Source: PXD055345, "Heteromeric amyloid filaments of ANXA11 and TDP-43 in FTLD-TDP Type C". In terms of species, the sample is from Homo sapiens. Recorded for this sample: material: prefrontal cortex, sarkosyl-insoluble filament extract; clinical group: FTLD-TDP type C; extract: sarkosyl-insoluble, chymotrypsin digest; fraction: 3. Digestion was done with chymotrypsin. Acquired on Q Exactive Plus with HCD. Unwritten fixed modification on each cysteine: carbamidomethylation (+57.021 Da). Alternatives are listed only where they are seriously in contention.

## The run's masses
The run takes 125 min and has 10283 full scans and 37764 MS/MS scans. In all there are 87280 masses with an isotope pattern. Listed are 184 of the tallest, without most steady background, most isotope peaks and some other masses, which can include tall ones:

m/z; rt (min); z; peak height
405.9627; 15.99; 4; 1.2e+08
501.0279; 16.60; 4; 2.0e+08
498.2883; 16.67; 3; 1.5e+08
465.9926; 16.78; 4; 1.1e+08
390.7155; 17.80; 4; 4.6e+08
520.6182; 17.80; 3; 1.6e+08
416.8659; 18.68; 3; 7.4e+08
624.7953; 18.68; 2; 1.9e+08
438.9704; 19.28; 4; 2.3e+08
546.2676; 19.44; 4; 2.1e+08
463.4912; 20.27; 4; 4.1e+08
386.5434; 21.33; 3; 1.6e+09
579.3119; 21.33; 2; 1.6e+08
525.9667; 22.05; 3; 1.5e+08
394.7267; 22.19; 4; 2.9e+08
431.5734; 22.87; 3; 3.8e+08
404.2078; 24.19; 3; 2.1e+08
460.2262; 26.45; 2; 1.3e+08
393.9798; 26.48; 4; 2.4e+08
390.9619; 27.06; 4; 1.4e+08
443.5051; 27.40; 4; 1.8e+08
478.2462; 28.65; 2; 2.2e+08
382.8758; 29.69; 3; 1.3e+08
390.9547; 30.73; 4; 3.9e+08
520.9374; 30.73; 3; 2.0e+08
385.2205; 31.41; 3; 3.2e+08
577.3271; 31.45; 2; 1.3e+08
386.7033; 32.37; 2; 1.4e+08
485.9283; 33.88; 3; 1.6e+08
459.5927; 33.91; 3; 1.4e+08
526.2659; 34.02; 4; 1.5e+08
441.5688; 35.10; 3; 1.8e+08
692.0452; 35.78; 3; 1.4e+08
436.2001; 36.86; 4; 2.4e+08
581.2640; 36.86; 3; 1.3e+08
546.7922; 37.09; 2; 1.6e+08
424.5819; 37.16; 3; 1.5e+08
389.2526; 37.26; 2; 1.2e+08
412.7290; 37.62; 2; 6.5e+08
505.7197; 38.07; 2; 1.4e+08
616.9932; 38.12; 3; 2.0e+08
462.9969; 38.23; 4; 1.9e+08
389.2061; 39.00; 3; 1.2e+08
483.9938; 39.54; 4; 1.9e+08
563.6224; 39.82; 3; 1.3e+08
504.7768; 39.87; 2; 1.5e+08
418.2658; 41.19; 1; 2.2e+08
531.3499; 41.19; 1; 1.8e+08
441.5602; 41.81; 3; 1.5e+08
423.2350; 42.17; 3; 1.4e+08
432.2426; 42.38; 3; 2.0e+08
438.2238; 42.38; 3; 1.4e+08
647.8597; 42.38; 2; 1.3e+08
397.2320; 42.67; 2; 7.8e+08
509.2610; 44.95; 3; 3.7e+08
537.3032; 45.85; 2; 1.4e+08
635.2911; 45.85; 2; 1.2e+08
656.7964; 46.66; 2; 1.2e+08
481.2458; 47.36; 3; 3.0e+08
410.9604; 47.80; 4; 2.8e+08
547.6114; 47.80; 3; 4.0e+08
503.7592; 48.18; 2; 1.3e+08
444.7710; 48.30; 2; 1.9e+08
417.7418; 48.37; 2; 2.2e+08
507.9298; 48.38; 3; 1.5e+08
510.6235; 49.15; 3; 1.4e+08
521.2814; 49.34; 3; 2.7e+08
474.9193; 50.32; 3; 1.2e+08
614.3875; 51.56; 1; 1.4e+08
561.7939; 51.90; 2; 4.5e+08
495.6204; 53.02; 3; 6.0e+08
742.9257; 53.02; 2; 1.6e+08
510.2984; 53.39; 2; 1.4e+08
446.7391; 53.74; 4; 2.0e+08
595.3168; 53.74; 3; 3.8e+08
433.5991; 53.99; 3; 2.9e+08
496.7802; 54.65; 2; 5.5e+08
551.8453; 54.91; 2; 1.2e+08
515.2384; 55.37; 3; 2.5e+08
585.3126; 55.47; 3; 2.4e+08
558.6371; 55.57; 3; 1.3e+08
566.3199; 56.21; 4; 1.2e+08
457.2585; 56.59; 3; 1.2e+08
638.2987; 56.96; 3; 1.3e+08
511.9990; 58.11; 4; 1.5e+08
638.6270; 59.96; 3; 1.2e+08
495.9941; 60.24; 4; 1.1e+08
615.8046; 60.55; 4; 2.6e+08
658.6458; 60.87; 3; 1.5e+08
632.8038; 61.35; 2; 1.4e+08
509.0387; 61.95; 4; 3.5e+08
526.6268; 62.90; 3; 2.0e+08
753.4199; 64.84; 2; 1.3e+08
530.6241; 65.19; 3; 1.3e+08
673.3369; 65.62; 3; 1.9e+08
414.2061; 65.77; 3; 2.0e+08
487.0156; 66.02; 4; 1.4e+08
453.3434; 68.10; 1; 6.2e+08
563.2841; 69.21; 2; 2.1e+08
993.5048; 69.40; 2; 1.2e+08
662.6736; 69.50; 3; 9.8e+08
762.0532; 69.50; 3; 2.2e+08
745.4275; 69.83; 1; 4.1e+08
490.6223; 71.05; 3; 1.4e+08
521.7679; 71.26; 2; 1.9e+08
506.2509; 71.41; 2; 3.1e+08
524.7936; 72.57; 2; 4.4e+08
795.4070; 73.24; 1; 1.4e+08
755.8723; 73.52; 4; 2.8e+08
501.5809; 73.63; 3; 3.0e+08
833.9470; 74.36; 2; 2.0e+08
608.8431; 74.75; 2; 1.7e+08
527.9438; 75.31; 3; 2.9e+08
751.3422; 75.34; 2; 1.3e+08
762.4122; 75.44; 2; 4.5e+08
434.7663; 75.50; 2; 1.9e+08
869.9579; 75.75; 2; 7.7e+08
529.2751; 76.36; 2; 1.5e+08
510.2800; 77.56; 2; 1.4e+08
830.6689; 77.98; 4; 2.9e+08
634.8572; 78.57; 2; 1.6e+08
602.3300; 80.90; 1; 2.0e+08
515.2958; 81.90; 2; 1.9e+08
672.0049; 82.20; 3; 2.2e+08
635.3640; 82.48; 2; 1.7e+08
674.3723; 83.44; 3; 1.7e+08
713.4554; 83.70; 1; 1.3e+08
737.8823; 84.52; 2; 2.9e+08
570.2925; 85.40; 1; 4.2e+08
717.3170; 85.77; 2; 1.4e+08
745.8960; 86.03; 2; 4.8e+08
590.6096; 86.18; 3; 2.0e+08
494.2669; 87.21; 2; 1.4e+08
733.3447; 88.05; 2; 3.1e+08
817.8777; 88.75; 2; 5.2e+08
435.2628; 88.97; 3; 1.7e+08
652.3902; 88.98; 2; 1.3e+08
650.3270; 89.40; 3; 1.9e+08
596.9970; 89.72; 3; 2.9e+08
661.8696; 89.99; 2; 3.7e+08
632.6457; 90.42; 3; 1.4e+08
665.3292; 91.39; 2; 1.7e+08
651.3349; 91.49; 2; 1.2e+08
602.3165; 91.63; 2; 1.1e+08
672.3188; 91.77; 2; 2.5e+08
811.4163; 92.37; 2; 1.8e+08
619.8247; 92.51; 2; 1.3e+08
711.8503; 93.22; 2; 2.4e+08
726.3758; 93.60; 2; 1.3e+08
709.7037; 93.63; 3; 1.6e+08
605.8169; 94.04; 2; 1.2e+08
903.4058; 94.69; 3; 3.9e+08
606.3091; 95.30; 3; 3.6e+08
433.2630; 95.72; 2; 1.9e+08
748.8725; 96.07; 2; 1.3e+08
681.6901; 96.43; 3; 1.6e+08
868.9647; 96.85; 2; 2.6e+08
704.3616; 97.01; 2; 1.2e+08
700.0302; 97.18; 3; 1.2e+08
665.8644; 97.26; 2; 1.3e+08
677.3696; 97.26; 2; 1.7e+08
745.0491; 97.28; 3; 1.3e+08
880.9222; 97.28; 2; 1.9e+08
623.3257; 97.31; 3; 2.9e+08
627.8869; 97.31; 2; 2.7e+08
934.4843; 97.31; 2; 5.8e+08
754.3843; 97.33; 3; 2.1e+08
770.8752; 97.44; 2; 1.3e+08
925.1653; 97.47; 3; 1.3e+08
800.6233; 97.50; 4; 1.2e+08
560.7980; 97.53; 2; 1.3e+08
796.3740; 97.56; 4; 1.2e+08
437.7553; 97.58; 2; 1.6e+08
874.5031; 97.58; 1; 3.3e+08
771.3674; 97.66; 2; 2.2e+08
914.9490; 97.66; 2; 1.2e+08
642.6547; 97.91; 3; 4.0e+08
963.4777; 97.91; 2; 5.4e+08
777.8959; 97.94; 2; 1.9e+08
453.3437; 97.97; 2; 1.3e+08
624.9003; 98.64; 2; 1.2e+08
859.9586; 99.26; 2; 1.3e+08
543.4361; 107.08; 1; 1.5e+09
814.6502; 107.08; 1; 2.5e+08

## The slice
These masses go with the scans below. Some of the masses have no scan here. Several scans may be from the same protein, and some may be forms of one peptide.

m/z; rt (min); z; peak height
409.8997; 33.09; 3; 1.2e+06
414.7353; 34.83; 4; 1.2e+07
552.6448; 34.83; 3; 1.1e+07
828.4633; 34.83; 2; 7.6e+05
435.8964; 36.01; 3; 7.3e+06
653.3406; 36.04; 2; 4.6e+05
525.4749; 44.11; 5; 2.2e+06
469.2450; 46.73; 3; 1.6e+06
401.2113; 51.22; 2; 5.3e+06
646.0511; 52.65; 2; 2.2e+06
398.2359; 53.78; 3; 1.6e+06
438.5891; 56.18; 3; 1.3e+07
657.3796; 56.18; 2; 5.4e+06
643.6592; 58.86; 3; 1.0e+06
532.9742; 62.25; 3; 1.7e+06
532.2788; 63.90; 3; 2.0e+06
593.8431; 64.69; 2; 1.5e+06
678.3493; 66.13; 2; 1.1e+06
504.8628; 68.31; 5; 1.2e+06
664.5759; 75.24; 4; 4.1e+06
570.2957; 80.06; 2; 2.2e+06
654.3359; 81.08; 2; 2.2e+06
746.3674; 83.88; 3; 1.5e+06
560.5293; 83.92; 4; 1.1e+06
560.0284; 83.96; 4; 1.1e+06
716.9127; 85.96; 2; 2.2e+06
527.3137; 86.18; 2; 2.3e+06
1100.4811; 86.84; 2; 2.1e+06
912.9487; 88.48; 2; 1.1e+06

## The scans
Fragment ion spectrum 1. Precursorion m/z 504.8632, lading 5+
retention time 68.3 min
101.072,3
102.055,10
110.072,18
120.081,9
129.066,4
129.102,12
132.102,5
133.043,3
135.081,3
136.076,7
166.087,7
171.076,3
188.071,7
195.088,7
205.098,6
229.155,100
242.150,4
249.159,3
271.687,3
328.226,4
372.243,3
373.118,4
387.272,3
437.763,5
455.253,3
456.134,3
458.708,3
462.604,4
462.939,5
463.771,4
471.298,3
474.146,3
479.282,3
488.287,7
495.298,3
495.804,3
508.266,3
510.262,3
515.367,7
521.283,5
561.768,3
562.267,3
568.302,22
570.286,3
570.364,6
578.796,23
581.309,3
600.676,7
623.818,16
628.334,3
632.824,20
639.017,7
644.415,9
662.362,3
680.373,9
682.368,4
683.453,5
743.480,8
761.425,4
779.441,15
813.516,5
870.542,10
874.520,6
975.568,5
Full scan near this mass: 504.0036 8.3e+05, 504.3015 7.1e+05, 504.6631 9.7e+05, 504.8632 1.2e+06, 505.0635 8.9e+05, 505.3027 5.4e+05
Peaks accounted for: 132.102 (y1 +L) | 387.272 (y3 +RV) | 515.367 (y4 +K) | 644.415 (y5 +E) | 743.480 (y6 +V) | 372.243 (y6^2) | 129.102 (b2^2 +KK) | 471.298 (b4 +DV) | 570.364 (b5 +V) | 683.453 (b6 +L) | 102.055 (imm. E) | 133.043 (imm. C(cam))
Ranked matches:
1. KKDVVLIDDDVECTM(+15.99)VEKRVL | 0.90
Source protein: Protein kinase C delta type (PRKCD, Q05655)

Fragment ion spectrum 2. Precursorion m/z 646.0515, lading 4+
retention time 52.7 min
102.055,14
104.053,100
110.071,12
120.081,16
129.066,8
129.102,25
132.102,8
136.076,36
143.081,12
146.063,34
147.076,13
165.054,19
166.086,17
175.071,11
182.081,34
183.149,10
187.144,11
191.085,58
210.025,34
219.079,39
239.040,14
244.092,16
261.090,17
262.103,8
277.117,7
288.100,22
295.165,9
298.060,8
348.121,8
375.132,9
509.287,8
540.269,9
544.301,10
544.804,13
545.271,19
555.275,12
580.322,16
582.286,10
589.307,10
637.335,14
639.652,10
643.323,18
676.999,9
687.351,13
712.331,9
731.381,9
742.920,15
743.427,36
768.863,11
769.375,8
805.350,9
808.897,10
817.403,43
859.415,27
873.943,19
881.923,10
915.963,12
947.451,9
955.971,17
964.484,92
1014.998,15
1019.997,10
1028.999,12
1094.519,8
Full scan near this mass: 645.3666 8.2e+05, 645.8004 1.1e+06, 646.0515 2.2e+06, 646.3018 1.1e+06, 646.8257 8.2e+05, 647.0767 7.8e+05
Peaks accounted for: 182.081 (y1 +Y) | 295.165 (y2 +L) | 687.351 (y12^2) | 808.897 (y14^2 +QD) | 859.415 (y15^2 +T) | 915.963 (y16^2 +I) | 964.484 (y17^2 +P) | 643.323 (y17^3) | 1028.999 (y18^2 +E) | 1094.519 (y19^2 +M) | 219.079 (b2 +MS) | 955.971 (y17-NH3^2) | 1019.997 (y18-H2O^2) | 288.100 (b3-H2O) | 375.132 (b4-H2O) | 191.085 (a2) | 147.076 (internal SS-CO) | 175.071 (internal SS) | 244.092 (internal QD) | 261.090 (internal ME) | 262.103 (internal SSS) | 348.121 (internal SME) | 555.275 (internal PITQD) | 102.055 (imm. E) | 104.053 (imm. M) | 110.071 (imm. H) | 136.076 (imm. Y)
Ranked matches:
1. MSSSMEPITQDKRVSQGHNGDLY at M+1 | 0.90
Source protein: Neurofascin (NFASC, O94856)

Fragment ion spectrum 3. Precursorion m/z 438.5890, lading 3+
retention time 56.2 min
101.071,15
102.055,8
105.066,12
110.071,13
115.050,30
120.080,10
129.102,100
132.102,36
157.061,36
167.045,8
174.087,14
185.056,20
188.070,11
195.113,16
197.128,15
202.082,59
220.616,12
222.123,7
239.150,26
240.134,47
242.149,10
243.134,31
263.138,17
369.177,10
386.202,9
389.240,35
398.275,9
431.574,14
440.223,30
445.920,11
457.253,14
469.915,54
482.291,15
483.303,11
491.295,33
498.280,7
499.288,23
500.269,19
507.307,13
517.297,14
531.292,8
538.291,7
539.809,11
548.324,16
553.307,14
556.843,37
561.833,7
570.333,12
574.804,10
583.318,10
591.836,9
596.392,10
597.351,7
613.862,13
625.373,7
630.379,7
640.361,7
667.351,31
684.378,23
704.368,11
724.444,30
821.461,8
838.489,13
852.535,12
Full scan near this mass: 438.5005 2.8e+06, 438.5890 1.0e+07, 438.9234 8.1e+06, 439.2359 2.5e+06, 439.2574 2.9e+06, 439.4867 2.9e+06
Peaks accounted for: 132.102 (y1 +I) | 389.240 (y3 +KE) | 517.297 (y4 +Q) | 630.379 (y5 +L) | 507.307 (y8^2 +RIN) | 556.843 (y9^2 +V) | 613.862 (y10^2 +N) | 202.082 (b2 +SN) | 457.253 (b4 +VR) | 570.333 (b5 +I) | 684.378 (b6 +N) | 591.836 (b10^2) | 243.134 (y2-H2O) | 499.288 (y4-H2O) | 500.269 (y4-NH3) | 548.324 (y9-NH3^2) | 185.056 (b2-NH3) | 440.223 (b4-NH3) | 220.616 (b4-NH3^2) | 553.307 (b5-NH3) | 667.351 (b6-NH3) | 583.318 (b10-NH3^2) | 174.087 (a2) | 242.149 (internal LQ) | 386.202 (internal QKE) | 483.303 (internal NVRI) | 101.071 (imm. Q) | 102.055 (imm. E)
Ranked matches:
1. SNVRINLQKEI | 0.99
Source protein: Caveolin-1 (CAV1, Q03135)

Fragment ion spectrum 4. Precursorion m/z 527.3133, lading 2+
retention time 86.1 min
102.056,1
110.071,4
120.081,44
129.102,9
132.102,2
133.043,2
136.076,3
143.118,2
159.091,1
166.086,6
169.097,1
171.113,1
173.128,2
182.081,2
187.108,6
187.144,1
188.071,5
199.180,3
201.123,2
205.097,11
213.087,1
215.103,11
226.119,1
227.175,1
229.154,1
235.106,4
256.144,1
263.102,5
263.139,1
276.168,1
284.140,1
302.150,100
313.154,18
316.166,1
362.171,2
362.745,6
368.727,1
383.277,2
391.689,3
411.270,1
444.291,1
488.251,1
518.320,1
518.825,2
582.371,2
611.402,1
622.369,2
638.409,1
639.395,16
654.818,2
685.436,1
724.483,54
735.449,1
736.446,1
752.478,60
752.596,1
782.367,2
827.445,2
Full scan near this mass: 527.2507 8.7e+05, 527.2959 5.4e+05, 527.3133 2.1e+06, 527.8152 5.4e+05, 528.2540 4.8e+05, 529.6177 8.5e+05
Peaks accounted for: 205.097 (y1 +W) | 302.150 (y2 +P) | 827.445 (y7) | 227.175 (b2 +LI) | 383.277 (b3 +R) | 582.371 (b5 +AQ) | 639.395 (b6 +G) | 752.478 (b7 +L) | 284.140 (y2-H2O) | 622.369 (b6-NH3) | 735.449 (b7-NH3) | 199.180 (a2) | 611.402 (a6) | 724.483 (a7) | 143.118 (internal GL-CO) | 171.113 (internal GL) | 159.091 (imm. W)
Ranked matches:
1. LIRAQGLPW | 0.99
Source protein: G-rich sequence factor 1 (GRSF1, Q12849)

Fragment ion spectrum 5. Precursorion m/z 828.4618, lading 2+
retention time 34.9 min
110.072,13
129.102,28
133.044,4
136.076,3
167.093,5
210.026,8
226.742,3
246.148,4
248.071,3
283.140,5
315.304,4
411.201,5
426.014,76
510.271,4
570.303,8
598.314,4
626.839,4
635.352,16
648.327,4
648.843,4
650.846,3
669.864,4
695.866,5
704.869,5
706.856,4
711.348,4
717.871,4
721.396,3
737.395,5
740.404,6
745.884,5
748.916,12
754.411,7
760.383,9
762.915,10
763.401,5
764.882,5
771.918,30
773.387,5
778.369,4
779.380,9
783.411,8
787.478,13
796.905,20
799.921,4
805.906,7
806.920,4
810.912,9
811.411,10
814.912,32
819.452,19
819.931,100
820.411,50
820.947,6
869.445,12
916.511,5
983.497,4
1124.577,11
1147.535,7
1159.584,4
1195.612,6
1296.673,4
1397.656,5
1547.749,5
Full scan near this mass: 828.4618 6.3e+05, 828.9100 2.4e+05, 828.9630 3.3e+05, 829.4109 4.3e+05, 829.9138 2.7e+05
Peaks accounted for: 787.478 (y7) | 916.511 (y8 +E) | 771.918 (y13^2) | 740.404 (b6) | 869.445 (b7 +E) | 983.497 (b8 +N) | 570.303 (b9^2 +R) | 669.864 (b11^2 +AK) | 762.915 (b13^2 +SV) | 706.856 (y12-NH3^2) | 763.401 (y13-NH3^2) | 704.869 (b12-NH3^2) | 819.452 (precursor-H2O^2)
Ranked matches:
1. LINRNEENRAKSVL | 0.99
Source protein: Solute carrier family 2, facilitated glucose transporter member 1 (SLC2A1, P11166)

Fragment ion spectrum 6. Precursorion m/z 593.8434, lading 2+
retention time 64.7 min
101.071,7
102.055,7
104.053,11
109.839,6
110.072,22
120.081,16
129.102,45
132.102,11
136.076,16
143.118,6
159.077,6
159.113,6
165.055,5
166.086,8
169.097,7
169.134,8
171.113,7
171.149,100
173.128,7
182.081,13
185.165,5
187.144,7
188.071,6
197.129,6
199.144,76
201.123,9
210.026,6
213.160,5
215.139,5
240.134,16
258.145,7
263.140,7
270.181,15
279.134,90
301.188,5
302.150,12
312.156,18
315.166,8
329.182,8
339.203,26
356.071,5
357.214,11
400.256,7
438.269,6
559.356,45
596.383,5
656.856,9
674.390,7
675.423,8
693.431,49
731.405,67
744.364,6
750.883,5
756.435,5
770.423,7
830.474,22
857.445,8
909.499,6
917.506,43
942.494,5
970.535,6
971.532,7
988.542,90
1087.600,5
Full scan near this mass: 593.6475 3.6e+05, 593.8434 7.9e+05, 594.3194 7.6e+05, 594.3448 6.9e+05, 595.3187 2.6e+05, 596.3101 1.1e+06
Peaks accounted for: 132.102 (y1 +L) | 559.356 (y5) | 731.405 (y7 +GD) | 830.474 (y8 +V) | 917.506 (y9 +S) | 988.542 (y10 +A) | 199.144 (b2 +VV) | 270.181 (b3 +A) | 357.214 (b4 +S) | 942.494 (b10) | 329.182 (y6-NH3^2) | 970.535 (y10-H2O) | 339.203 (b4-H2O) | 438.269 (b5-H2O) | 171.149 (a2) | 143.118 (internal VA-CO) | 159.077 (internal AS) | 171.113 (internal VA) | 240.134 (internal VAS-H2O) | 258.145 (internal VAS) | 315.166 (internal ASVG) | 971.532 (y10-H2O 13C)
Ranked matches:
1. VVASVGDSRAIL | 0.99
Source protein: Protein phosphatase Mn(2+)-dependent 1K (PPM1K, Q8N3J5)

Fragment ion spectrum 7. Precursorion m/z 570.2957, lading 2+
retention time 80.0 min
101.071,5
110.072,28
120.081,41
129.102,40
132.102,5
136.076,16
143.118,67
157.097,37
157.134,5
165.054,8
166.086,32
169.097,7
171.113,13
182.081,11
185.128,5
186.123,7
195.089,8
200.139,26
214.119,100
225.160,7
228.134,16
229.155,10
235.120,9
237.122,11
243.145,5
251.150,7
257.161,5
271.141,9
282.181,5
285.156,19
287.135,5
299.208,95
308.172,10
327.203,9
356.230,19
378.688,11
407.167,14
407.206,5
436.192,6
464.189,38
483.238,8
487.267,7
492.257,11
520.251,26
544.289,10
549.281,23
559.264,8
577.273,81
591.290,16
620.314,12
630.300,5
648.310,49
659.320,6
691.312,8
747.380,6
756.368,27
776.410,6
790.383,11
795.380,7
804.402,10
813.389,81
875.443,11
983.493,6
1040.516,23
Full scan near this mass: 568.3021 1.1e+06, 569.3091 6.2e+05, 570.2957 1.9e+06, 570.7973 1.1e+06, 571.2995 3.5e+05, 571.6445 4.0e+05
Peaks accounted for: 166.086 (y1 +F) | 237.122 (y2 +A) | 487.267 (y4 +HI) | 544.289 (y5 +G) | 659.320 (y6 +D) | 756.368 (y7 +P) | 378.688 (y7^2) | 813.389 (y8 +G) | 983.493 (y10 +GI) | 1040.516 (y11 +G) | 157.097 (b2 +VG) | 214.119 (b3 +G) | 327.203 (b4 +I) | 790.383 (b9) | 795.380 (y8-H2O) | 129.102 (a2) | 186.123 (a3) | 299.208 (a4) | 143.118 (internal GI-CO) | 157.134 (internal IA-CO) | 171.113 (internal GI) | 185.128 (internal IA) | 195.089 (internal GH) | 228.134 (internal GGI) | 251.150 (internal HI) | 285.156 (internal GGIG) | 308.172 (internal GHI) | 407.167 (internal PDGH) | 520.251 (internal PDGHI) | 591.290 (internal PDGHIA) | 110.072 (imm. H) | 120.081 (imm. F)
Ranked matches:
1. VGGIGPDGHIAF | 0.99
Source protein: Glucosamine-6-phosphate deaminase 1 (GNPDA1, P46926) (or a close relative)

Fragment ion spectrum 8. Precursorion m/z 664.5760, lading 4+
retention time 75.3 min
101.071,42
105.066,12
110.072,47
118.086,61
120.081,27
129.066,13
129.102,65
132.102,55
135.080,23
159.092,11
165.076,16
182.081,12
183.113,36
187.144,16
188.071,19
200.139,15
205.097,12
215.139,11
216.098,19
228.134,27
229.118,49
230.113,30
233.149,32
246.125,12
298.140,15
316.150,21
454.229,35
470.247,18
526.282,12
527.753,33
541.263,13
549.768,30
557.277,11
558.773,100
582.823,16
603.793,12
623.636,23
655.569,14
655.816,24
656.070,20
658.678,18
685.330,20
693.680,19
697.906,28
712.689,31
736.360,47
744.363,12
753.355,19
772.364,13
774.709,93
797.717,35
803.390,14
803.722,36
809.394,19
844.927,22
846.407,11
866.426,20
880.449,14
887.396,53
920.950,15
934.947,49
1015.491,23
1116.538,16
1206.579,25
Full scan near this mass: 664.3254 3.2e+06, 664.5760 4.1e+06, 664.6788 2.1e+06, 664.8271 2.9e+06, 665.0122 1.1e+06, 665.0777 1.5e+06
Peaks accounted for: 118.086 (y1 +V) | 470.247 (b5) | 557.277 (b6 +S) | 685.330 (b7 +Q) | 772.364 (b8 +S) | 887.396 (b9 +D) | 1015.491 (b10 +K) | 1116.538 (b11 +T) | 558.773 (b11^2) | 866.426 (b16^2) | 934.947 (b17^2 +H) | 623.636 (b17^3) | 693.680 (b19^3 +PL) | 712.689 (b20^3 +G) | 736.360 (b21^3 +A) | 774.709 (b22^3 +D) | 803.722 (b23^3 +S) | 846.407 (b24^3 +Q) | 228.134 (y2-H2O) | 229.118 (y2-NH3) | 316.150 (y3-NH3) | 549.768 (b11-H2O^2) | 129.066 (internal GA) | 216.098 (internal SQ) | 454.229 (internal PLGAD) | 541.263 (internal PLGADS) | 753.355 (internal PEELFH) | 101.071 (imm. Q) | 110.072 (imm. H) | 120.081 (imm. F)
Ranked matches:
1. RQGGASQSDKTPEELFHPLGADSQV at M+1 | 0.99
Source protein: Solute carrier family 2, facilitated glucose transporter member 1 (SLC2A1, P11166)

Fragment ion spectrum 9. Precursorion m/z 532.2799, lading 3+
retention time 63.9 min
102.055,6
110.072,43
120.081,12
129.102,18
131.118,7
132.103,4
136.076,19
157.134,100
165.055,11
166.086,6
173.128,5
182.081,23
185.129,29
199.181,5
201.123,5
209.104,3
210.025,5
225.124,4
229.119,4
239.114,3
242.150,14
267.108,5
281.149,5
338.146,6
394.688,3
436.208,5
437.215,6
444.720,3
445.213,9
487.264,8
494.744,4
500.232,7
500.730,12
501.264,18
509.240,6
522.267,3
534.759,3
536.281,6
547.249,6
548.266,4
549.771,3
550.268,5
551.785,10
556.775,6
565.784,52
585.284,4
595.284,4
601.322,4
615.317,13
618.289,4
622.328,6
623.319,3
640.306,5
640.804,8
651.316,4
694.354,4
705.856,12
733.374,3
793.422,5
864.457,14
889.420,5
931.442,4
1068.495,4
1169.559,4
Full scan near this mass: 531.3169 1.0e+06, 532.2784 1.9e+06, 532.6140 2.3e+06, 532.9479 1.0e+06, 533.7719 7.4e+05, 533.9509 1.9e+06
Peaks accounted for: 182.081 (y1 +Y) | 281.149 (y2 +V) | 547.249 (y4 +HE) | 618.289 (y5 +A) | 534.759 (y9^2) | 1169.559 (y10 +T) | 585.284 (y10^2) | 705.856 (y12^2 +LQ) | 185.129 (b2 +AL) | 640.306 (y11-H2O^2) | 640.804 (y11-NH3^2) | 157.134 (a2) | 201.123 (internal EV-CO) | 209.104 (internal AH) | 229.119 (internal EV) | 239.114 (internal TH) | 242.150 (internal LQ) | 267.108 (internal HE) | 338.146 (internal AHE) | 437.215 (internal VAHE) | 102.055 (imm. E) | 110.072 (imm. H) | 136.076 (imm. Y)
Ranked matches:
1. ALLQTHDVVAHEVY | 0.99
Source protein: Peripheral plasma membrane protein CASK (CASK, O14936)

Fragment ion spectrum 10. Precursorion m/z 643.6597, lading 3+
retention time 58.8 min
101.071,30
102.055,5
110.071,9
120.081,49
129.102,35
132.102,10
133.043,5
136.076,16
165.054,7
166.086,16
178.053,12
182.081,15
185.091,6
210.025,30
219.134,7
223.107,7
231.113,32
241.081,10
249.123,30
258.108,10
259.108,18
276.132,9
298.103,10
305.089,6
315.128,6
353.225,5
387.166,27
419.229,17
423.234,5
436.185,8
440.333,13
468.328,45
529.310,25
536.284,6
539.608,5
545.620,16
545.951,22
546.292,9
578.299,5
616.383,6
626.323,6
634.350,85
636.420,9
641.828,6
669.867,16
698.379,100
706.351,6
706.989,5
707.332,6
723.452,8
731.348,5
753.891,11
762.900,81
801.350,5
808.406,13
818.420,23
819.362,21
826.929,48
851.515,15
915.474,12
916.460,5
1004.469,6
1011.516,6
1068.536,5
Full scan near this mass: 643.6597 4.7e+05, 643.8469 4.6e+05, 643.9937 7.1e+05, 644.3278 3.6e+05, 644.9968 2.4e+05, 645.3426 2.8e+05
Peaks accounted for: 132.102 (y1 +L) | 219.134 (y2 +S) | 818.420 (y7) | 915.474 (y8 +P) | 536.284 (y9^2 +R) | 634.350 (y11^2 +PV) | 669.867 (y12^2 +A) | 698.379 (y13^2 +G) | 762.900 (y14^2 +E) | 826.929 (y15^2 +Q) | 753.891 (y14-H2O^2) | 259.108 (b2-H2O) | 387.166 (b3-H2O) | 102.055 (a1) | 249.123 (a2) | 185.091 (internal SP) | 258.108 (internal QE) | 276.132 (internal FQ) | 315.128 (internal QEG) | 101.071 (imm. Q) | 120.081 (imm. F) | 133.043 (imm. C(cam))
Ranked matches:
1. EFQEGAPVRPVSPRCSL | 0.99
Source protein: DDB1- and CUL4-associated factor 10 (DCAF10, Q5QP82)
Further peaks fit a co-eluting peptide: RLVVPASQCGSL, charge 2, m/z 643.85; its peaks: 436.185 (y4) | 468.328 (b4) | 636.420 (b6) | 723.452 (b7) | 819.362 (y8) | 851.515 (b8)

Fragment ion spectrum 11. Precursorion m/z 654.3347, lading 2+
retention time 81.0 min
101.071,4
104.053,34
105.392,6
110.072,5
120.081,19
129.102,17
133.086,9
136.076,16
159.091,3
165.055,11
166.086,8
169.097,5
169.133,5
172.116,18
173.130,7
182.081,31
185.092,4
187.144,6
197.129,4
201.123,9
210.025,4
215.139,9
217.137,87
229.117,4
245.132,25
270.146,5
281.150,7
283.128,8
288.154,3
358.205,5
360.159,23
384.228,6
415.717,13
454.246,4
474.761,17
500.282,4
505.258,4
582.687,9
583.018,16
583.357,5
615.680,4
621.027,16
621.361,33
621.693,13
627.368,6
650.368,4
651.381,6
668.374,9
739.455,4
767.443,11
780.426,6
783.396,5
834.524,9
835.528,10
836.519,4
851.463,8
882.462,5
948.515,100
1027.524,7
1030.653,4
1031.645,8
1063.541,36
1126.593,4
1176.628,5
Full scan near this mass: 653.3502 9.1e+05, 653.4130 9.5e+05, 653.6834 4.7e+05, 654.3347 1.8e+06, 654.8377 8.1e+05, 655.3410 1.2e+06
Peaks accounted for: 182.081 (y1 +Y) | 281.150 (y2 +V) | 651.381 (y5 +RIT) | 780.426 (y6 +E) | 851.463 (y7 +A) | 948.515 (y8 +P) | 474.761 (y8^2) | 1063.541 (y9 +D) | 1176.628 (y10 +L) | 245.132 (b2 +ML) | 360.159 (b3 +D) | 1027.524 (b9) | 1126.593 (b10 +V) | 505.258 (b9-H2O^2) | 217.137 (a2) | 169.097 (internal PA) | 173.130 (internal TV-CO) | 187.144 (internal IT-CO) | 197.129 (internal IT-H2O) | 201.123 (internal TV) | 215.139 (internal IT) | 229.117 (internal LD) | 500.282 (internal ERIT) | 668.374 (internal PAERIT) | 104.053 (imm. M) | 136.076 (imm. Y)
Ranked matches:
1. MLDPAERITVY | 0.99
Source protein: Peripheral plasma membrane protein CASK (CASK, O14936)

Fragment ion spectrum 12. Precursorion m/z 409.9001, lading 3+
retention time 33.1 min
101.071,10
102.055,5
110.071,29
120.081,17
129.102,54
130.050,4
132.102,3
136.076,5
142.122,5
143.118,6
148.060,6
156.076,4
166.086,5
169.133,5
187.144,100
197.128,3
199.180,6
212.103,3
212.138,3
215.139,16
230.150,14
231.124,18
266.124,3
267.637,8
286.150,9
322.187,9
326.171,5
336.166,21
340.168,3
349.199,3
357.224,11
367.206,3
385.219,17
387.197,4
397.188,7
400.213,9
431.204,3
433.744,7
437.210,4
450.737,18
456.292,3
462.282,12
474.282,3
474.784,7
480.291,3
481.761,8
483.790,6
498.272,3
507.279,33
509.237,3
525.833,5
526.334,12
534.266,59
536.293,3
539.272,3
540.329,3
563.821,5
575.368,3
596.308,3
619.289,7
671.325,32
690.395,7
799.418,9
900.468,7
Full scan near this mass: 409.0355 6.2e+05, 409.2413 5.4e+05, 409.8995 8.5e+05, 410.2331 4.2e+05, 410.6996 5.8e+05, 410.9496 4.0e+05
Peaks accounted for: 166.086 (y1 +F) | 322.187 (y2 +R) | 437.210 (y3 +D) | 534.266 (y4 +P) | 267.637 (y4^2) | 671.325 (y5 +H) | 336.166 (y5^2) | 799.418 (y6 +K) | 400.213 (y6^2) | 900.468 (y7 +T) | 450.737 (y7^2) | 507.279 (y8^2 +I) | 563.821 (y9^2 +L) | 215.139 (b2 +TL) | 498.272 (y8-H2O^2) | 197.128 (b2-H2O) | 187.144 (a2) | 212.138 (internal TK-H2O) | 230.150 (internal TK) | 349.199 (internal TKH-H2O) | 367.206 (internal TKH) | 480.291 (internal ITKH) | 110.071 (imm. H) | 120.081 (imm. F)
Ranked matches:
1. TLITKHPDRF | 0.99
Source protein: Peripheral plasma membrane protein CASK (CASK, O14936)

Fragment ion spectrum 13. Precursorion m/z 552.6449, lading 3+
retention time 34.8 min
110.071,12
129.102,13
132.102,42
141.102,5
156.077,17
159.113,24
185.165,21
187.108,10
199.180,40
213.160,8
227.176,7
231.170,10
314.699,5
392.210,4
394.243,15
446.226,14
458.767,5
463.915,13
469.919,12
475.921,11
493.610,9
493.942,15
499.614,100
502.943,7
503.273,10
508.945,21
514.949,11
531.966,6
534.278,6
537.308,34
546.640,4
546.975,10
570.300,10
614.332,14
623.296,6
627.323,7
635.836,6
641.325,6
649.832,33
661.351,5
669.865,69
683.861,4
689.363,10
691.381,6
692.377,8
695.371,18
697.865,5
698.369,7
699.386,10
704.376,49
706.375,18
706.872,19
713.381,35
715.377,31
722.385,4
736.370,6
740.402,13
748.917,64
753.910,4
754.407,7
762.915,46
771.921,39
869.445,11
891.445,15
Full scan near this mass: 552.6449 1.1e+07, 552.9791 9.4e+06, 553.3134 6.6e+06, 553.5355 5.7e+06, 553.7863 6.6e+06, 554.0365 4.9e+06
The same neutral mass as scan 5, in a different charge state and at about the same time. Shared peaks include scan 5's b6, b7, b9^2, b11^2, b13^2 and y13^2.
Peaks accounted for: 132.102 (y1 +L) | 231.170 (y2 +V) | 394.243 (y7^2) | 458.767 (y8^2 +E) | 715.377 (y12^2) | 771.921 (y13^2 +I) | 514.949 (y13^3) | 227.176 (b2 +LI) | 740.402 (b6) | 869.445 (b7 +E) | 570.300 (b9^2 +NR) | 669.865 (b11^2 +AK) | 713.381 (b12^2 +S) | 762.915 (b13^2 +V) | 213.160 (y2-H2O) | 706.375 (y12-H2O^2) | 706.872 (y12-NH3^2) | 661.351 (b11-NH3^2) | 704.376 (b12-H2O^2) | 753.910 (b13-H2O^2) | 754.407 (b13-NH3^2) | 199.180 (a2) | 546.640 (precursor-H2O^3) | 159.113 (internal SV-CO) | 187.108 (internal SV)
Ranked matches:
1. LINRNEENRAKSVL | 0.99
Source protein: Solute carrier family 2, facilitated glucose transporter member 1 (SLC2A1, P11166)

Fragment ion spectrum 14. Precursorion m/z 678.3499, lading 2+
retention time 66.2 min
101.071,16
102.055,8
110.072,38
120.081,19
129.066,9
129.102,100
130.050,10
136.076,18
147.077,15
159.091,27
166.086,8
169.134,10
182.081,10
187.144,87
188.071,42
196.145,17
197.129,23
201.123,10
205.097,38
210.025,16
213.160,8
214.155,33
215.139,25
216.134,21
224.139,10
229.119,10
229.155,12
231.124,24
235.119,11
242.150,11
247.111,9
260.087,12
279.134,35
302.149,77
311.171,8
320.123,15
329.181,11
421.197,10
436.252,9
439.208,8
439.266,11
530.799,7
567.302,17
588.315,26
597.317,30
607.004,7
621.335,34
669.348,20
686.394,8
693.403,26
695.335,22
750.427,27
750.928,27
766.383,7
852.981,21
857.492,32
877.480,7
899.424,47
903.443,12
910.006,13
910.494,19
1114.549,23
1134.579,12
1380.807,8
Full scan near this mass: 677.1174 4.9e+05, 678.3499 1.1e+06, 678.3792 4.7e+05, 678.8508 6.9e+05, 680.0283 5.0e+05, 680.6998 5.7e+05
Peaks accounted for: 205.097 (y1 +W) | 320.123 (y2 +D) | 899.424 (y8) | 1114.549 (y10 +SK) | 242.150 (b2 +QI) | 329.181 (b3 +S) | 224.139 (b2-H2O) | 311.171 (b3-H2O) | 439.266 (b4-H2O) | 1134.579 (b11-NH3) | 567.302 (b11-H2O^2) | 101.071 (a1) | 214.155 (a2) | 669.348 (precursor-H2O^2) | 260.087 (internal SGD) | 436.252 (internal PPLQ) | 159.091 (imm. W)
Ranked matches:
1. QISKPPLQSGDW | 0.90
Source protein: Regulator of G-protein signaling 7-binding protein (RGS7BP, Q6MZT1)

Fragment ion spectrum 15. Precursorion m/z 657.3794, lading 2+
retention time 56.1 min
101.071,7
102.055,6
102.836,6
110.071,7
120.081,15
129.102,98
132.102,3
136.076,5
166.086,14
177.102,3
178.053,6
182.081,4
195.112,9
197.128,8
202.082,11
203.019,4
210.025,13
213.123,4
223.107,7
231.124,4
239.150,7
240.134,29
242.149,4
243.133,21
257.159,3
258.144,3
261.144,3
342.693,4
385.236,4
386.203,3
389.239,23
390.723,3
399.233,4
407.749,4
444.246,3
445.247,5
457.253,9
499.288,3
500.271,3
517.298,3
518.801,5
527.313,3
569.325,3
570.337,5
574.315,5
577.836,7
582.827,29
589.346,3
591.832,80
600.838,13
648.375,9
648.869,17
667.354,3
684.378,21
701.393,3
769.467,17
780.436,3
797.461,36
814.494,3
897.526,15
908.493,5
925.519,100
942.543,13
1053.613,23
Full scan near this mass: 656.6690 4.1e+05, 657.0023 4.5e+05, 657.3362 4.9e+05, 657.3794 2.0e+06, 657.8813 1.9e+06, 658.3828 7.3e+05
Same neutral mass as scan 3, at another charge and at about the same time. Shared peaks include that scan's b2, b4, b5, b6, b10^2, y1, y3 and y4.
Peaks accounted for: 132.102 (y1 +I) | 261.144 (y2 +E) | 389.239 (y3 +K) | 517.298 (y4 +Q) | 202.082 (b2 +SN) | 457.253 (b4 +VR) | 570.337 (b5 +I) | 684.378 (b6 +N) | 342.693 (b6^2) | 797.461 (b7 +L) | 399.233 (b7^2) | 925.519 (b8 +Q) | 1053.613 (b9 +K) | 527.313 (b9^2) | 591.832 (b10^2 +E) | 243.133 (y2-H2O) | 499.288 (y4-H2O) | 500.271 (y4-NH3) | 667.354 (b6-NH3) | 780.436 (b7-NH3) | 390.723 (b7-NH3^2) | 908.493 (b8-NH3) | 518.801 (b9-NH3^2) | 582.827 (b10-H2O^2) | 769.467 (a7) | 897.526 (a8) | 648.375 (precursor-H2O^2) | 648.869 (precursor-NH3^2) | 240.134 (internal KE-H2O) | 242.149 (internal LQ) | 257.159 (internal QK) | 258.144 (internal KE) | 386.203 (internal QKE) | 101.071 (imm. Q) | 102.055 (imm. E)
Ranked matches:
1. SNVRINLQKEI | 0.99
Source protein: Caveolin-1 (CAV1, Q03135)

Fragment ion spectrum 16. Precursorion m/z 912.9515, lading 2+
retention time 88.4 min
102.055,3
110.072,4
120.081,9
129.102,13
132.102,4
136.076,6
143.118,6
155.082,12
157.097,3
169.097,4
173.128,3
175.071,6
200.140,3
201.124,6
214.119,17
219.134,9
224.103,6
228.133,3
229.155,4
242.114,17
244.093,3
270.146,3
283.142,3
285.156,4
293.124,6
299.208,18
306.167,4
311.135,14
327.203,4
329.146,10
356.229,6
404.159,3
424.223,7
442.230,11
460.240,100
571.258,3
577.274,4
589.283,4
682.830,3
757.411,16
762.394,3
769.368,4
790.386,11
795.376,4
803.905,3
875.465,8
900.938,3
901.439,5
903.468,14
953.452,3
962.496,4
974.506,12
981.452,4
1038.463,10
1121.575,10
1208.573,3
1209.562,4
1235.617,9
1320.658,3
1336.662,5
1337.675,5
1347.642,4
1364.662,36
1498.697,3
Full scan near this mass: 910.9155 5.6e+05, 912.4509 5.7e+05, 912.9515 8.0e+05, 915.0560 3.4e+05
Peaks accounted for: 132.102 (y1 +L) | 219.134 (y2 +S) | 306.167 (y3 +S) | 460.240 (y5 +PG) | 589.283 (y6 +E) | 157.097 (b2 +VG) | 214.119 (b3 +G) | 327.203 (b4 +I) | 790.386 (b9) | 903.468 (b10 +I) | 974.506 (b11 +A) | 1121.575 (b12 +F) | 1235.617 (b13 +N) | 1364.662 (b14 +E) | 682.830 (b14^2) | 201.124 (y2-H2O) | 442.230 (y5-H2O) | 1347.642 (b14-NH3) | 129.102 (a2) | 299.208 (a4) | 762.394 (a9) | 1336.662 (a14) | 155.082 (internal GP) | 175.071 (internal SS) | 224.103 (internal PGS-H2O) | 228.133 (internal GGI) | 242.114 (internal PGS) | 244.093 (internal NE) | 285.156 (internal GGIG) | 329.146 (internal PGSS) | 102.055 (imm. E) | 110.072 (imm. H) | 120.081 (imm. F) | 1337.675 (a14 13C)
Ranked matches:
1. VGGIGPDGHIAFNEPGSSL at M+1 | 0.99
Source protein: Glucosamine-6-phosphate deaminase 1 (GNPDA1, P46926) (or a close relative)

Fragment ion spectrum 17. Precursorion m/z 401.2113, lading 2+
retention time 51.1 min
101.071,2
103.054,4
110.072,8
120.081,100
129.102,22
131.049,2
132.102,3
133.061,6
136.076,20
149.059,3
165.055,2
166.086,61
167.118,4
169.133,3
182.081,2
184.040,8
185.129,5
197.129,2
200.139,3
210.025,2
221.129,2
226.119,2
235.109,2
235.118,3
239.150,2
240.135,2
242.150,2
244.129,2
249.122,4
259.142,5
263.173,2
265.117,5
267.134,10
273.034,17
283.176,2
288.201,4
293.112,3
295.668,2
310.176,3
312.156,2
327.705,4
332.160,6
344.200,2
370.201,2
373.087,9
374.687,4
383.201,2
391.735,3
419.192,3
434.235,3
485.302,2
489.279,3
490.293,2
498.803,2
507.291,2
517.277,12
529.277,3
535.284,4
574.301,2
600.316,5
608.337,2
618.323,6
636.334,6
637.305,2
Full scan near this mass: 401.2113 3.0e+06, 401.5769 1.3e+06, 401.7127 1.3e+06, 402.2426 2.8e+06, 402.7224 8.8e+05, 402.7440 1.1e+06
Peaks accounted for: 166.086 (y1 +F) | 267.134 (y2 +T) | 200.139 (b2 +KA) | 434.235 (b4 +SF) | 535.284 (b5 +T) | 636.334 (b6 +T) | 249.122 (y2-H2O) | 517.277 (b5-H2O) | 259.142 (b5-H2O^2) | 618.323 (b6-H2O) | 507.291 (a5) | 608.337 (a6) | 235.109 (internal SF) | 120.081 (imm. F)
Ranked matches:
1. KASFTTF | 0.85
2. KSTAFTF | 0.05
Different peptides fit this precursor.
Source protein: Caveolin-1 (CAV1, Q03135)

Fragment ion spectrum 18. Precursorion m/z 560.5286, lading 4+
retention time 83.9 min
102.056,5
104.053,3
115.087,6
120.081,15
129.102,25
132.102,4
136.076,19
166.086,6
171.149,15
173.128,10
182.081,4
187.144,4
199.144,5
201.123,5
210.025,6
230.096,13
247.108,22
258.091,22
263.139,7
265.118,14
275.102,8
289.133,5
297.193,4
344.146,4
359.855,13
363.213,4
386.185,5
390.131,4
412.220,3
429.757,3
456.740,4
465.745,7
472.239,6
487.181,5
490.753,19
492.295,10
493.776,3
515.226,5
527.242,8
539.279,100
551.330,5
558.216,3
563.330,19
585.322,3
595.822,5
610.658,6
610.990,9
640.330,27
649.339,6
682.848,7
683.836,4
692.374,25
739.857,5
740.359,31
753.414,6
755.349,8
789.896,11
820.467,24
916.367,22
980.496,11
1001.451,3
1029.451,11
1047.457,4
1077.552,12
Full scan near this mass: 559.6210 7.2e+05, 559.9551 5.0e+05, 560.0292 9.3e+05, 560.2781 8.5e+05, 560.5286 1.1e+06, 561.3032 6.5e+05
Peaks accounted for: 166.086 (y1 +F) | 492.295 (y4 +GIR) | 563.330 (y5 +A) | 692.374 (y6 +E) | 820.467 (y7 +K) | 980.496 (y8 +C) | 490.753 (y8^2) | 1077.552 (y9 +P) | 539.279 (y9^2) | 359.855 (y9^3) | 595.822 (y10^2 +I) | 610.658 (y16^3) | 1047.457 (b9) | 275.102 (b2-H2O) | 390.131 (b3-H2O) | 487.181 (b4-H2O) | 558.216 (b5-H2O) | 916.367 (b8-H2O) | 1029.451 (b9-H2O) | 515.226 (b9-H2O^2) | 102.056 (a1) | 265.118 (a2) | 230.096 (internal PC-CO) | 258.091 (internal PC) | 289.133 (internal CK) | 297.193 (internal PAK) | 344.146 (internal DDL) | 386.185 (internal PCK) | 412.220 (internal DPAK) | 472.239 (internal KDDL) | 640.330 (internal PAKDDL) | 120.081 (imm. F) | 136.076 (imm. Y) | 610.990 (y16^3 13C)
Ranked matches:
1. EYDPAKDDLIPCKEAGIRF at M+2 | 0.99
Source protein: Peripheral plasma membrane protein CASK (CASK, O14936)

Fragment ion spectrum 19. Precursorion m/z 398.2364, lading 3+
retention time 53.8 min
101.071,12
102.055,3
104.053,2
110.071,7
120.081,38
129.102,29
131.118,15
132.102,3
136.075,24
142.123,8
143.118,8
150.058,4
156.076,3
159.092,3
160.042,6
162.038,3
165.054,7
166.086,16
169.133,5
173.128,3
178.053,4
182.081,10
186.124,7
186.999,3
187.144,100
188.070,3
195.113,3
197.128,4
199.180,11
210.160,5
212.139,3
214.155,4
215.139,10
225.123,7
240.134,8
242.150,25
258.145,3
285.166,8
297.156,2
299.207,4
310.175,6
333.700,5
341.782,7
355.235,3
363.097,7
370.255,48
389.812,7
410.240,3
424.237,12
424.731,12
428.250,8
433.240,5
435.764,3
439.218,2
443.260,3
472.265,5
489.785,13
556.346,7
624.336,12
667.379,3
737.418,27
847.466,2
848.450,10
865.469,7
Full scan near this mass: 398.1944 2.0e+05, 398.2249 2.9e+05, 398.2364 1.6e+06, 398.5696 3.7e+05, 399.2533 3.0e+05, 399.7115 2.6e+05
Peaks accounted for: 182.081 (y1 +Y) | 310.175 (y2 +K) | 439.218 (y3 +E) | 624.336 (y5 +GK) | 737.418 (y6 +L) | 865.469 (y7 +Q) | 433.240 (y7^2) | 489.785 (y8^2 +I) | 215.139 (b2 +TI) | 847.466 (y7-H2O) | 848.450 (y7-NH3) | 424.237 (y7-H2O^2) | 424.731 (y7-NH3^2) | 197.128 (b2-H2O) | 187.144 (a2) | 186.124 (internal GK) | 214.155 (internal IQ-CO) | 240.134 (internal KE-H2O) | 242.150 (internal IQ) | 258.145 (internal KE) | 299.207 (internal LGK) | 355.235 (internal IIQ) | 428.250 (internal LGKE) | 443.260 (internal GKEK) | 101.071 (imm. Q) | 102.055 (imm. E) | 136.075 (imm. Y)
Ranked matches:
1. TIIQLGKEKY | 0.99
Source protein: Rab11 family-interacting protein 2 (RAB11FIP2, Q7L804)

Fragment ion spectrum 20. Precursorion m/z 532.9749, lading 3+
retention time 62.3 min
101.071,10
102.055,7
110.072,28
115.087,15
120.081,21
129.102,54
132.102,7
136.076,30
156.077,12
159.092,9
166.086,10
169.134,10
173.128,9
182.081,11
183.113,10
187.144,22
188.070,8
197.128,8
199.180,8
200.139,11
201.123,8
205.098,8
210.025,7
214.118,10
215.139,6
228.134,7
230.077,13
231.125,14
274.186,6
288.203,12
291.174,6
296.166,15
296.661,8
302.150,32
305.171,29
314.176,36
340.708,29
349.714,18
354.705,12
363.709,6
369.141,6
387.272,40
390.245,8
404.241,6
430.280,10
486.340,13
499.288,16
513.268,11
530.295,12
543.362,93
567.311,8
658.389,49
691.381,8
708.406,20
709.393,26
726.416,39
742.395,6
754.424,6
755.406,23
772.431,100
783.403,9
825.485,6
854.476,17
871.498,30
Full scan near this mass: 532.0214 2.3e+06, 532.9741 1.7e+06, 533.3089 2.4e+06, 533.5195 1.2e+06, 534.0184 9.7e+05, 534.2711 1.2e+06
Peaks accounted for: 132.102 (y1 +L) | 288.203 (y2 +R) | 387.272 (y3 +V) | 486.340 (y4 +V) | 543.362 (y5 +G) | 658.389 (y6 +D) | 772.431 (y7 +N) | 871.498 (y8 +V) | 228.134 (b2 +QV) | 530.295 (b5 +KSS) | 314.176 (b6^2 +P) | 726.416 (b7 +V) | 363.709 (b7^2) | 825.485 (b8 +V) | 754.424 (y7-H2O) | 755.406 (y7-NH3) | 854.476 (y8-NH3) | 513.268 (b5-NH3) | 305.171 (b6-H2O^2) | 708.406 (b7-H2O) | 709.393 (b7-NH3) | 354.705 (b7-H2O^2) | 404.241 (b8-H2O^2) | 101.071 (a1) | 200.139 (a2) | 169.134 (internal PV-CO) | 197.128 (internal PV) | 214.118 (internal VN) | 230.077 (internal ND)
Ranked matches:
1. QVKSSPVVNDGVVRL | 0.99
Source protein: G-rich sequence factor 1 (GRSF1, Q12849)

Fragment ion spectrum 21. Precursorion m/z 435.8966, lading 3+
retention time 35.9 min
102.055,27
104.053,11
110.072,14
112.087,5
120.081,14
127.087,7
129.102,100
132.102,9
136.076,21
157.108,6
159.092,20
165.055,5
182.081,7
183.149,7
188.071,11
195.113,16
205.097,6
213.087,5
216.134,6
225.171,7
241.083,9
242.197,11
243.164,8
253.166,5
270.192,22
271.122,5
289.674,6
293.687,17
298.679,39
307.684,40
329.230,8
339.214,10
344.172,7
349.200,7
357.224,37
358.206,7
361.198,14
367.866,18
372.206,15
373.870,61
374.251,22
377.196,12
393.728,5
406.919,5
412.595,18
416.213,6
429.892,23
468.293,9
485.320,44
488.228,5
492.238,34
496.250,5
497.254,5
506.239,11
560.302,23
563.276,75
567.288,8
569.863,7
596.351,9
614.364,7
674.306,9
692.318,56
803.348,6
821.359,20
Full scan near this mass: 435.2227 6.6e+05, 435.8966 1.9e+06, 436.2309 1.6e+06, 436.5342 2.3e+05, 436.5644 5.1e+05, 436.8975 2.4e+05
Peaks accounted for: 205.097 (y1 +W) | 361.198 (y2 +R) | 492.238 (y3 +M) | 563.276 (y4 +A) | 692.318 (y5 +E) | 821.359 (y6 +E) | 270.192 (b2 +RI) | 357.224 (b3 +S) | 485.320 (b4 +K) | 243.164 (b4^2) | 614.364 (b5 +E) | 307.684 (b5^2) | 372.206 (b6^2 +E) | 344.172 (y2-NH3) | 674.306 (y5-H2O) | 803.348 (y6-H2O) | 253.166 (b2-NH3) | 127.087 (b2-NH3^2) | 339.214 (b3-H2O) | 468.293 (b4-NH3) | 596.351 (b5-H2O) | 298.679 (b5-H2O^2) | 242.197 (a2) | 329.230 (a3) | 429.892 (precursor-H2O^3) | 216.134 (internal SK) | 488.228 (internal EAMR) | 102.055 (imm. E) | 104.053 (imm. M) | 112.087 (imm. R-NH3) | 159.092 (imm. W)
Ranked matches:
1. RISKEEAMRW | 0.99
Source protein: Large ribosomal subunit protein uL5 (RPL11, P62913)

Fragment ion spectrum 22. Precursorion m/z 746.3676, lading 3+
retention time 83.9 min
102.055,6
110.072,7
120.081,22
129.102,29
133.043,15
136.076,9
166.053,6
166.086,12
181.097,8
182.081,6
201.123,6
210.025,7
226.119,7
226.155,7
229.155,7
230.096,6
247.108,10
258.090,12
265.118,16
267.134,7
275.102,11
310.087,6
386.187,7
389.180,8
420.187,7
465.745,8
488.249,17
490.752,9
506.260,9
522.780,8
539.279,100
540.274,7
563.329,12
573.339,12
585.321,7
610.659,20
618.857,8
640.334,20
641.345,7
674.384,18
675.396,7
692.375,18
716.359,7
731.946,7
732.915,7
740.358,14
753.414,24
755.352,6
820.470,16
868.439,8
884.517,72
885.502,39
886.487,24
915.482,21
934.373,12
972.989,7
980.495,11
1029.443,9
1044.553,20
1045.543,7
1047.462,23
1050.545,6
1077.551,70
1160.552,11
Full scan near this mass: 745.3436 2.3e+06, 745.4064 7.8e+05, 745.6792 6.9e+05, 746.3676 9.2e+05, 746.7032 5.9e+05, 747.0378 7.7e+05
Peaks accounted for: 166.086 (y1 +F) | 563.329 (y5) | 692.375 (y6 +E) | 820.470 (y7 +K) | 980.495 (y8 +C) | 490.752 (y8^2) | 1077.551 (y9 +P) | 539.279 (y9^2) | 915.482 (y16^2) | 610.659 (y16^3) | 972.989 (y17^2 +D) | 934.373 (b8) | 1047.462 (b9 +L) | 1160.552 (b10 +I) | 275.102 (b2-H2O) | 1029.443 (b9-H2O) | 102.055 (a1) | 265.118 (a2) | 740.358 (precursor-H2O^3) | 230.096 (internal PC-CO) | 258.090 (internal PC) | 386.187 (internal PCK) | 640.334 (internal PAKDDL) | 120.081 (imm. F) | 133.043 (imm. C(cam)) | 136.076 (imm. Y)
Ranked matches:
1. EYDPAKDDLIPCKEAGIRF | 0.99
Source protein: Peripheral plasma membrane protein CASK (CASK, O14936)

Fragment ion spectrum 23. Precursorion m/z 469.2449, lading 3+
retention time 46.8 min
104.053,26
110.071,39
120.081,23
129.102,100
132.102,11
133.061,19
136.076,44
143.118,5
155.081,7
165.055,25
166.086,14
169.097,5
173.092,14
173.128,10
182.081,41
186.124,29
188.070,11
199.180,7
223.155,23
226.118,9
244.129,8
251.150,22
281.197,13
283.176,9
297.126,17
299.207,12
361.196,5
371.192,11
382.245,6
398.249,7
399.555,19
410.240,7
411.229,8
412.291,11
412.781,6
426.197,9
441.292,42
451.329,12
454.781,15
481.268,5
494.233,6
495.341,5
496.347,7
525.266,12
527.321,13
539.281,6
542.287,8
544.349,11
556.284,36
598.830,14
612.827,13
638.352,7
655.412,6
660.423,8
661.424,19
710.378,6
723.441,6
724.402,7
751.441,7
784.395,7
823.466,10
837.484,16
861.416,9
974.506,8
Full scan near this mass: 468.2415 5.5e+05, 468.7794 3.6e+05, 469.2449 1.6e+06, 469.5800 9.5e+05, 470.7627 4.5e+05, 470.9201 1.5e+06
Peaks accounted for: 182.081 (y1 +Y) | 784.395 (y6) | 251.150 (b2 +HI) | 494.233 (b4 +QD) | 556.284 (b9^2) | 612.827 (b10^2 +L) | 361.196 (b3-H2O) | 223.155 (a2) | 110.071 (imm. H) | 120.081 (imm. F) | 136.076 (imm. Y)
Ranked matches:
1. HIQDKGRFELY | 0.95
Source protein: Protein kinase C delta type (PRKCD, Q05655)

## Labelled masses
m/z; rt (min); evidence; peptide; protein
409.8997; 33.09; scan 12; TLITKHPDRF; CASK
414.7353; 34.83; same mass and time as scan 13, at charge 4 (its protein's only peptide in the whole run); LINRNEENRAKSVL; SLC2A1 (rests on one peptide)
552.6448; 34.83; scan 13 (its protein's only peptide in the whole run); LINRNEENRAKSVL; SLC2A1 (rests on one peptide)
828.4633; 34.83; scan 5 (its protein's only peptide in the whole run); LINRNEENRAKSVL; SLC2A1 (rests on one peptide)
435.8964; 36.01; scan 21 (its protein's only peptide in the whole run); RISKEEAMRW; RPL11 (rests on one peptide)
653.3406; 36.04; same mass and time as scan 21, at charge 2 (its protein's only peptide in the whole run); RISKEEAMRW; RPL11 (rests on one peptide)
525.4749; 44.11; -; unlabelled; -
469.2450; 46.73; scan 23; HIQDKGRFELY; PRKCD
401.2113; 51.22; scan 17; KASFTTF; CAV1
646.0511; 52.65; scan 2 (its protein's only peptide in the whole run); MSSSMEPITQDKRVSQGHNGDLY at M+1; NFASC (rests on one peptide)
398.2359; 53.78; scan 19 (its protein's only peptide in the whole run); TIIQLGKEKY; RAB11FIP2 (rests on one peptide)
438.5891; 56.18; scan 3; SNVRINLQKEI; CAV1
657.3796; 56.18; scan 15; SNVRINLQKEI; CAV1
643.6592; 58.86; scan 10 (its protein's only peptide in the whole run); EFQEGAPVRPVSPRCSL; DCAF10 (rests on one peptide)
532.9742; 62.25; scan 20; QVKSSPVVNDGVVRL; GRSF1
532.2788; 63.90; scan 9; ALLQTHDVVAHEVY; CASK
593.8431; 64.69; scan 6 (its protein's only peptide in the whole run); VVASVGDSRAIL; PPM1K (rests on one peptide)
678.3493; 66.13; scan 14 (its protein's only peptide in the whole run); QISKPPLQSGDW; RGS7BP (rests on one peptide)
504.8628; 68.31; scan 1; KKDVVLIDDDVECTM(+15.99)VEKRVL; PRKCD
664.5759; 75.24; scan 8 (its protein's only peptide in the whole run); RQGGASQSDKTPEELFHPLGADSQV at M+1; SLC2A1 (rests on one peptide)
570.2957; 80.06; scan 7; VGGIGPDGHIAF; GNPDA1 (or a close relative)
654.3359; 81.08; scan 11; MLDPAERITVY; CASK
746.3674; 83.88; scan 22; EYDPAKDDLIPCKEAGIRF; CASK
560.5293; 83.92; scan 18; EYDPAKDDLIPCKEAGIRF at M+2; CASK
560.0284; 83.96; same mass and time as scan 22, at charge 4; EYDPAKDDLIPCKEAGIRF; CASK
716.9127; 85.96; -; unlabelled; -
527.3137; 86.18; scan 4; LIRAQGLPW; GRSF1
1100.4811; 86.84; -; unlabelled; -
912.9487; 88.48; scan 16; VGGIGPDGHIAFNEPGSSL at M+1; GNPDA1 (or a close relative)

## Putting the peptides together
- Scans 1 and 23: 2 peptides of Protein kinase C delta type (PRKCD, Q05655). These scans cover residues 381-401 and 438-448 of its 676 residues.
- Scans 3, 15 and 17: 2 peptides of Caveolin-1 (CAV1, Q03135). These scans cover residues 86-92 and 168-178 of its 178 residues.
- Scans 4 and 20: 2 peptides of G-rich sequence factor 1 (GRSF1, Q12849). These scans cover residues 151-159 and 240-254 of its 480 residues.
- Scans 5, 8 and 13: 2 peptides of Solute carrier family 2, facilitated glucose transporter member 1 (SLC2A1, P11166). These scans cover residues 215-228 and 468-492 of its 492 residues.
- Scans 7 and 16: 2 peptides of Glucosamine-6-phosphate deaminase 1 (GNPDA1, P46926). These scans cover residues 135-153 of its 289 residues. Each could also come from a close relative.
- Scans 9, 11, 12, 18 and 22: 4 peptides of Peripheral plasma membrane protein CASK (CASK, O14936). These scans cover residues 258-268, 439-452, 622-640 and 758-767 of its 926 residues.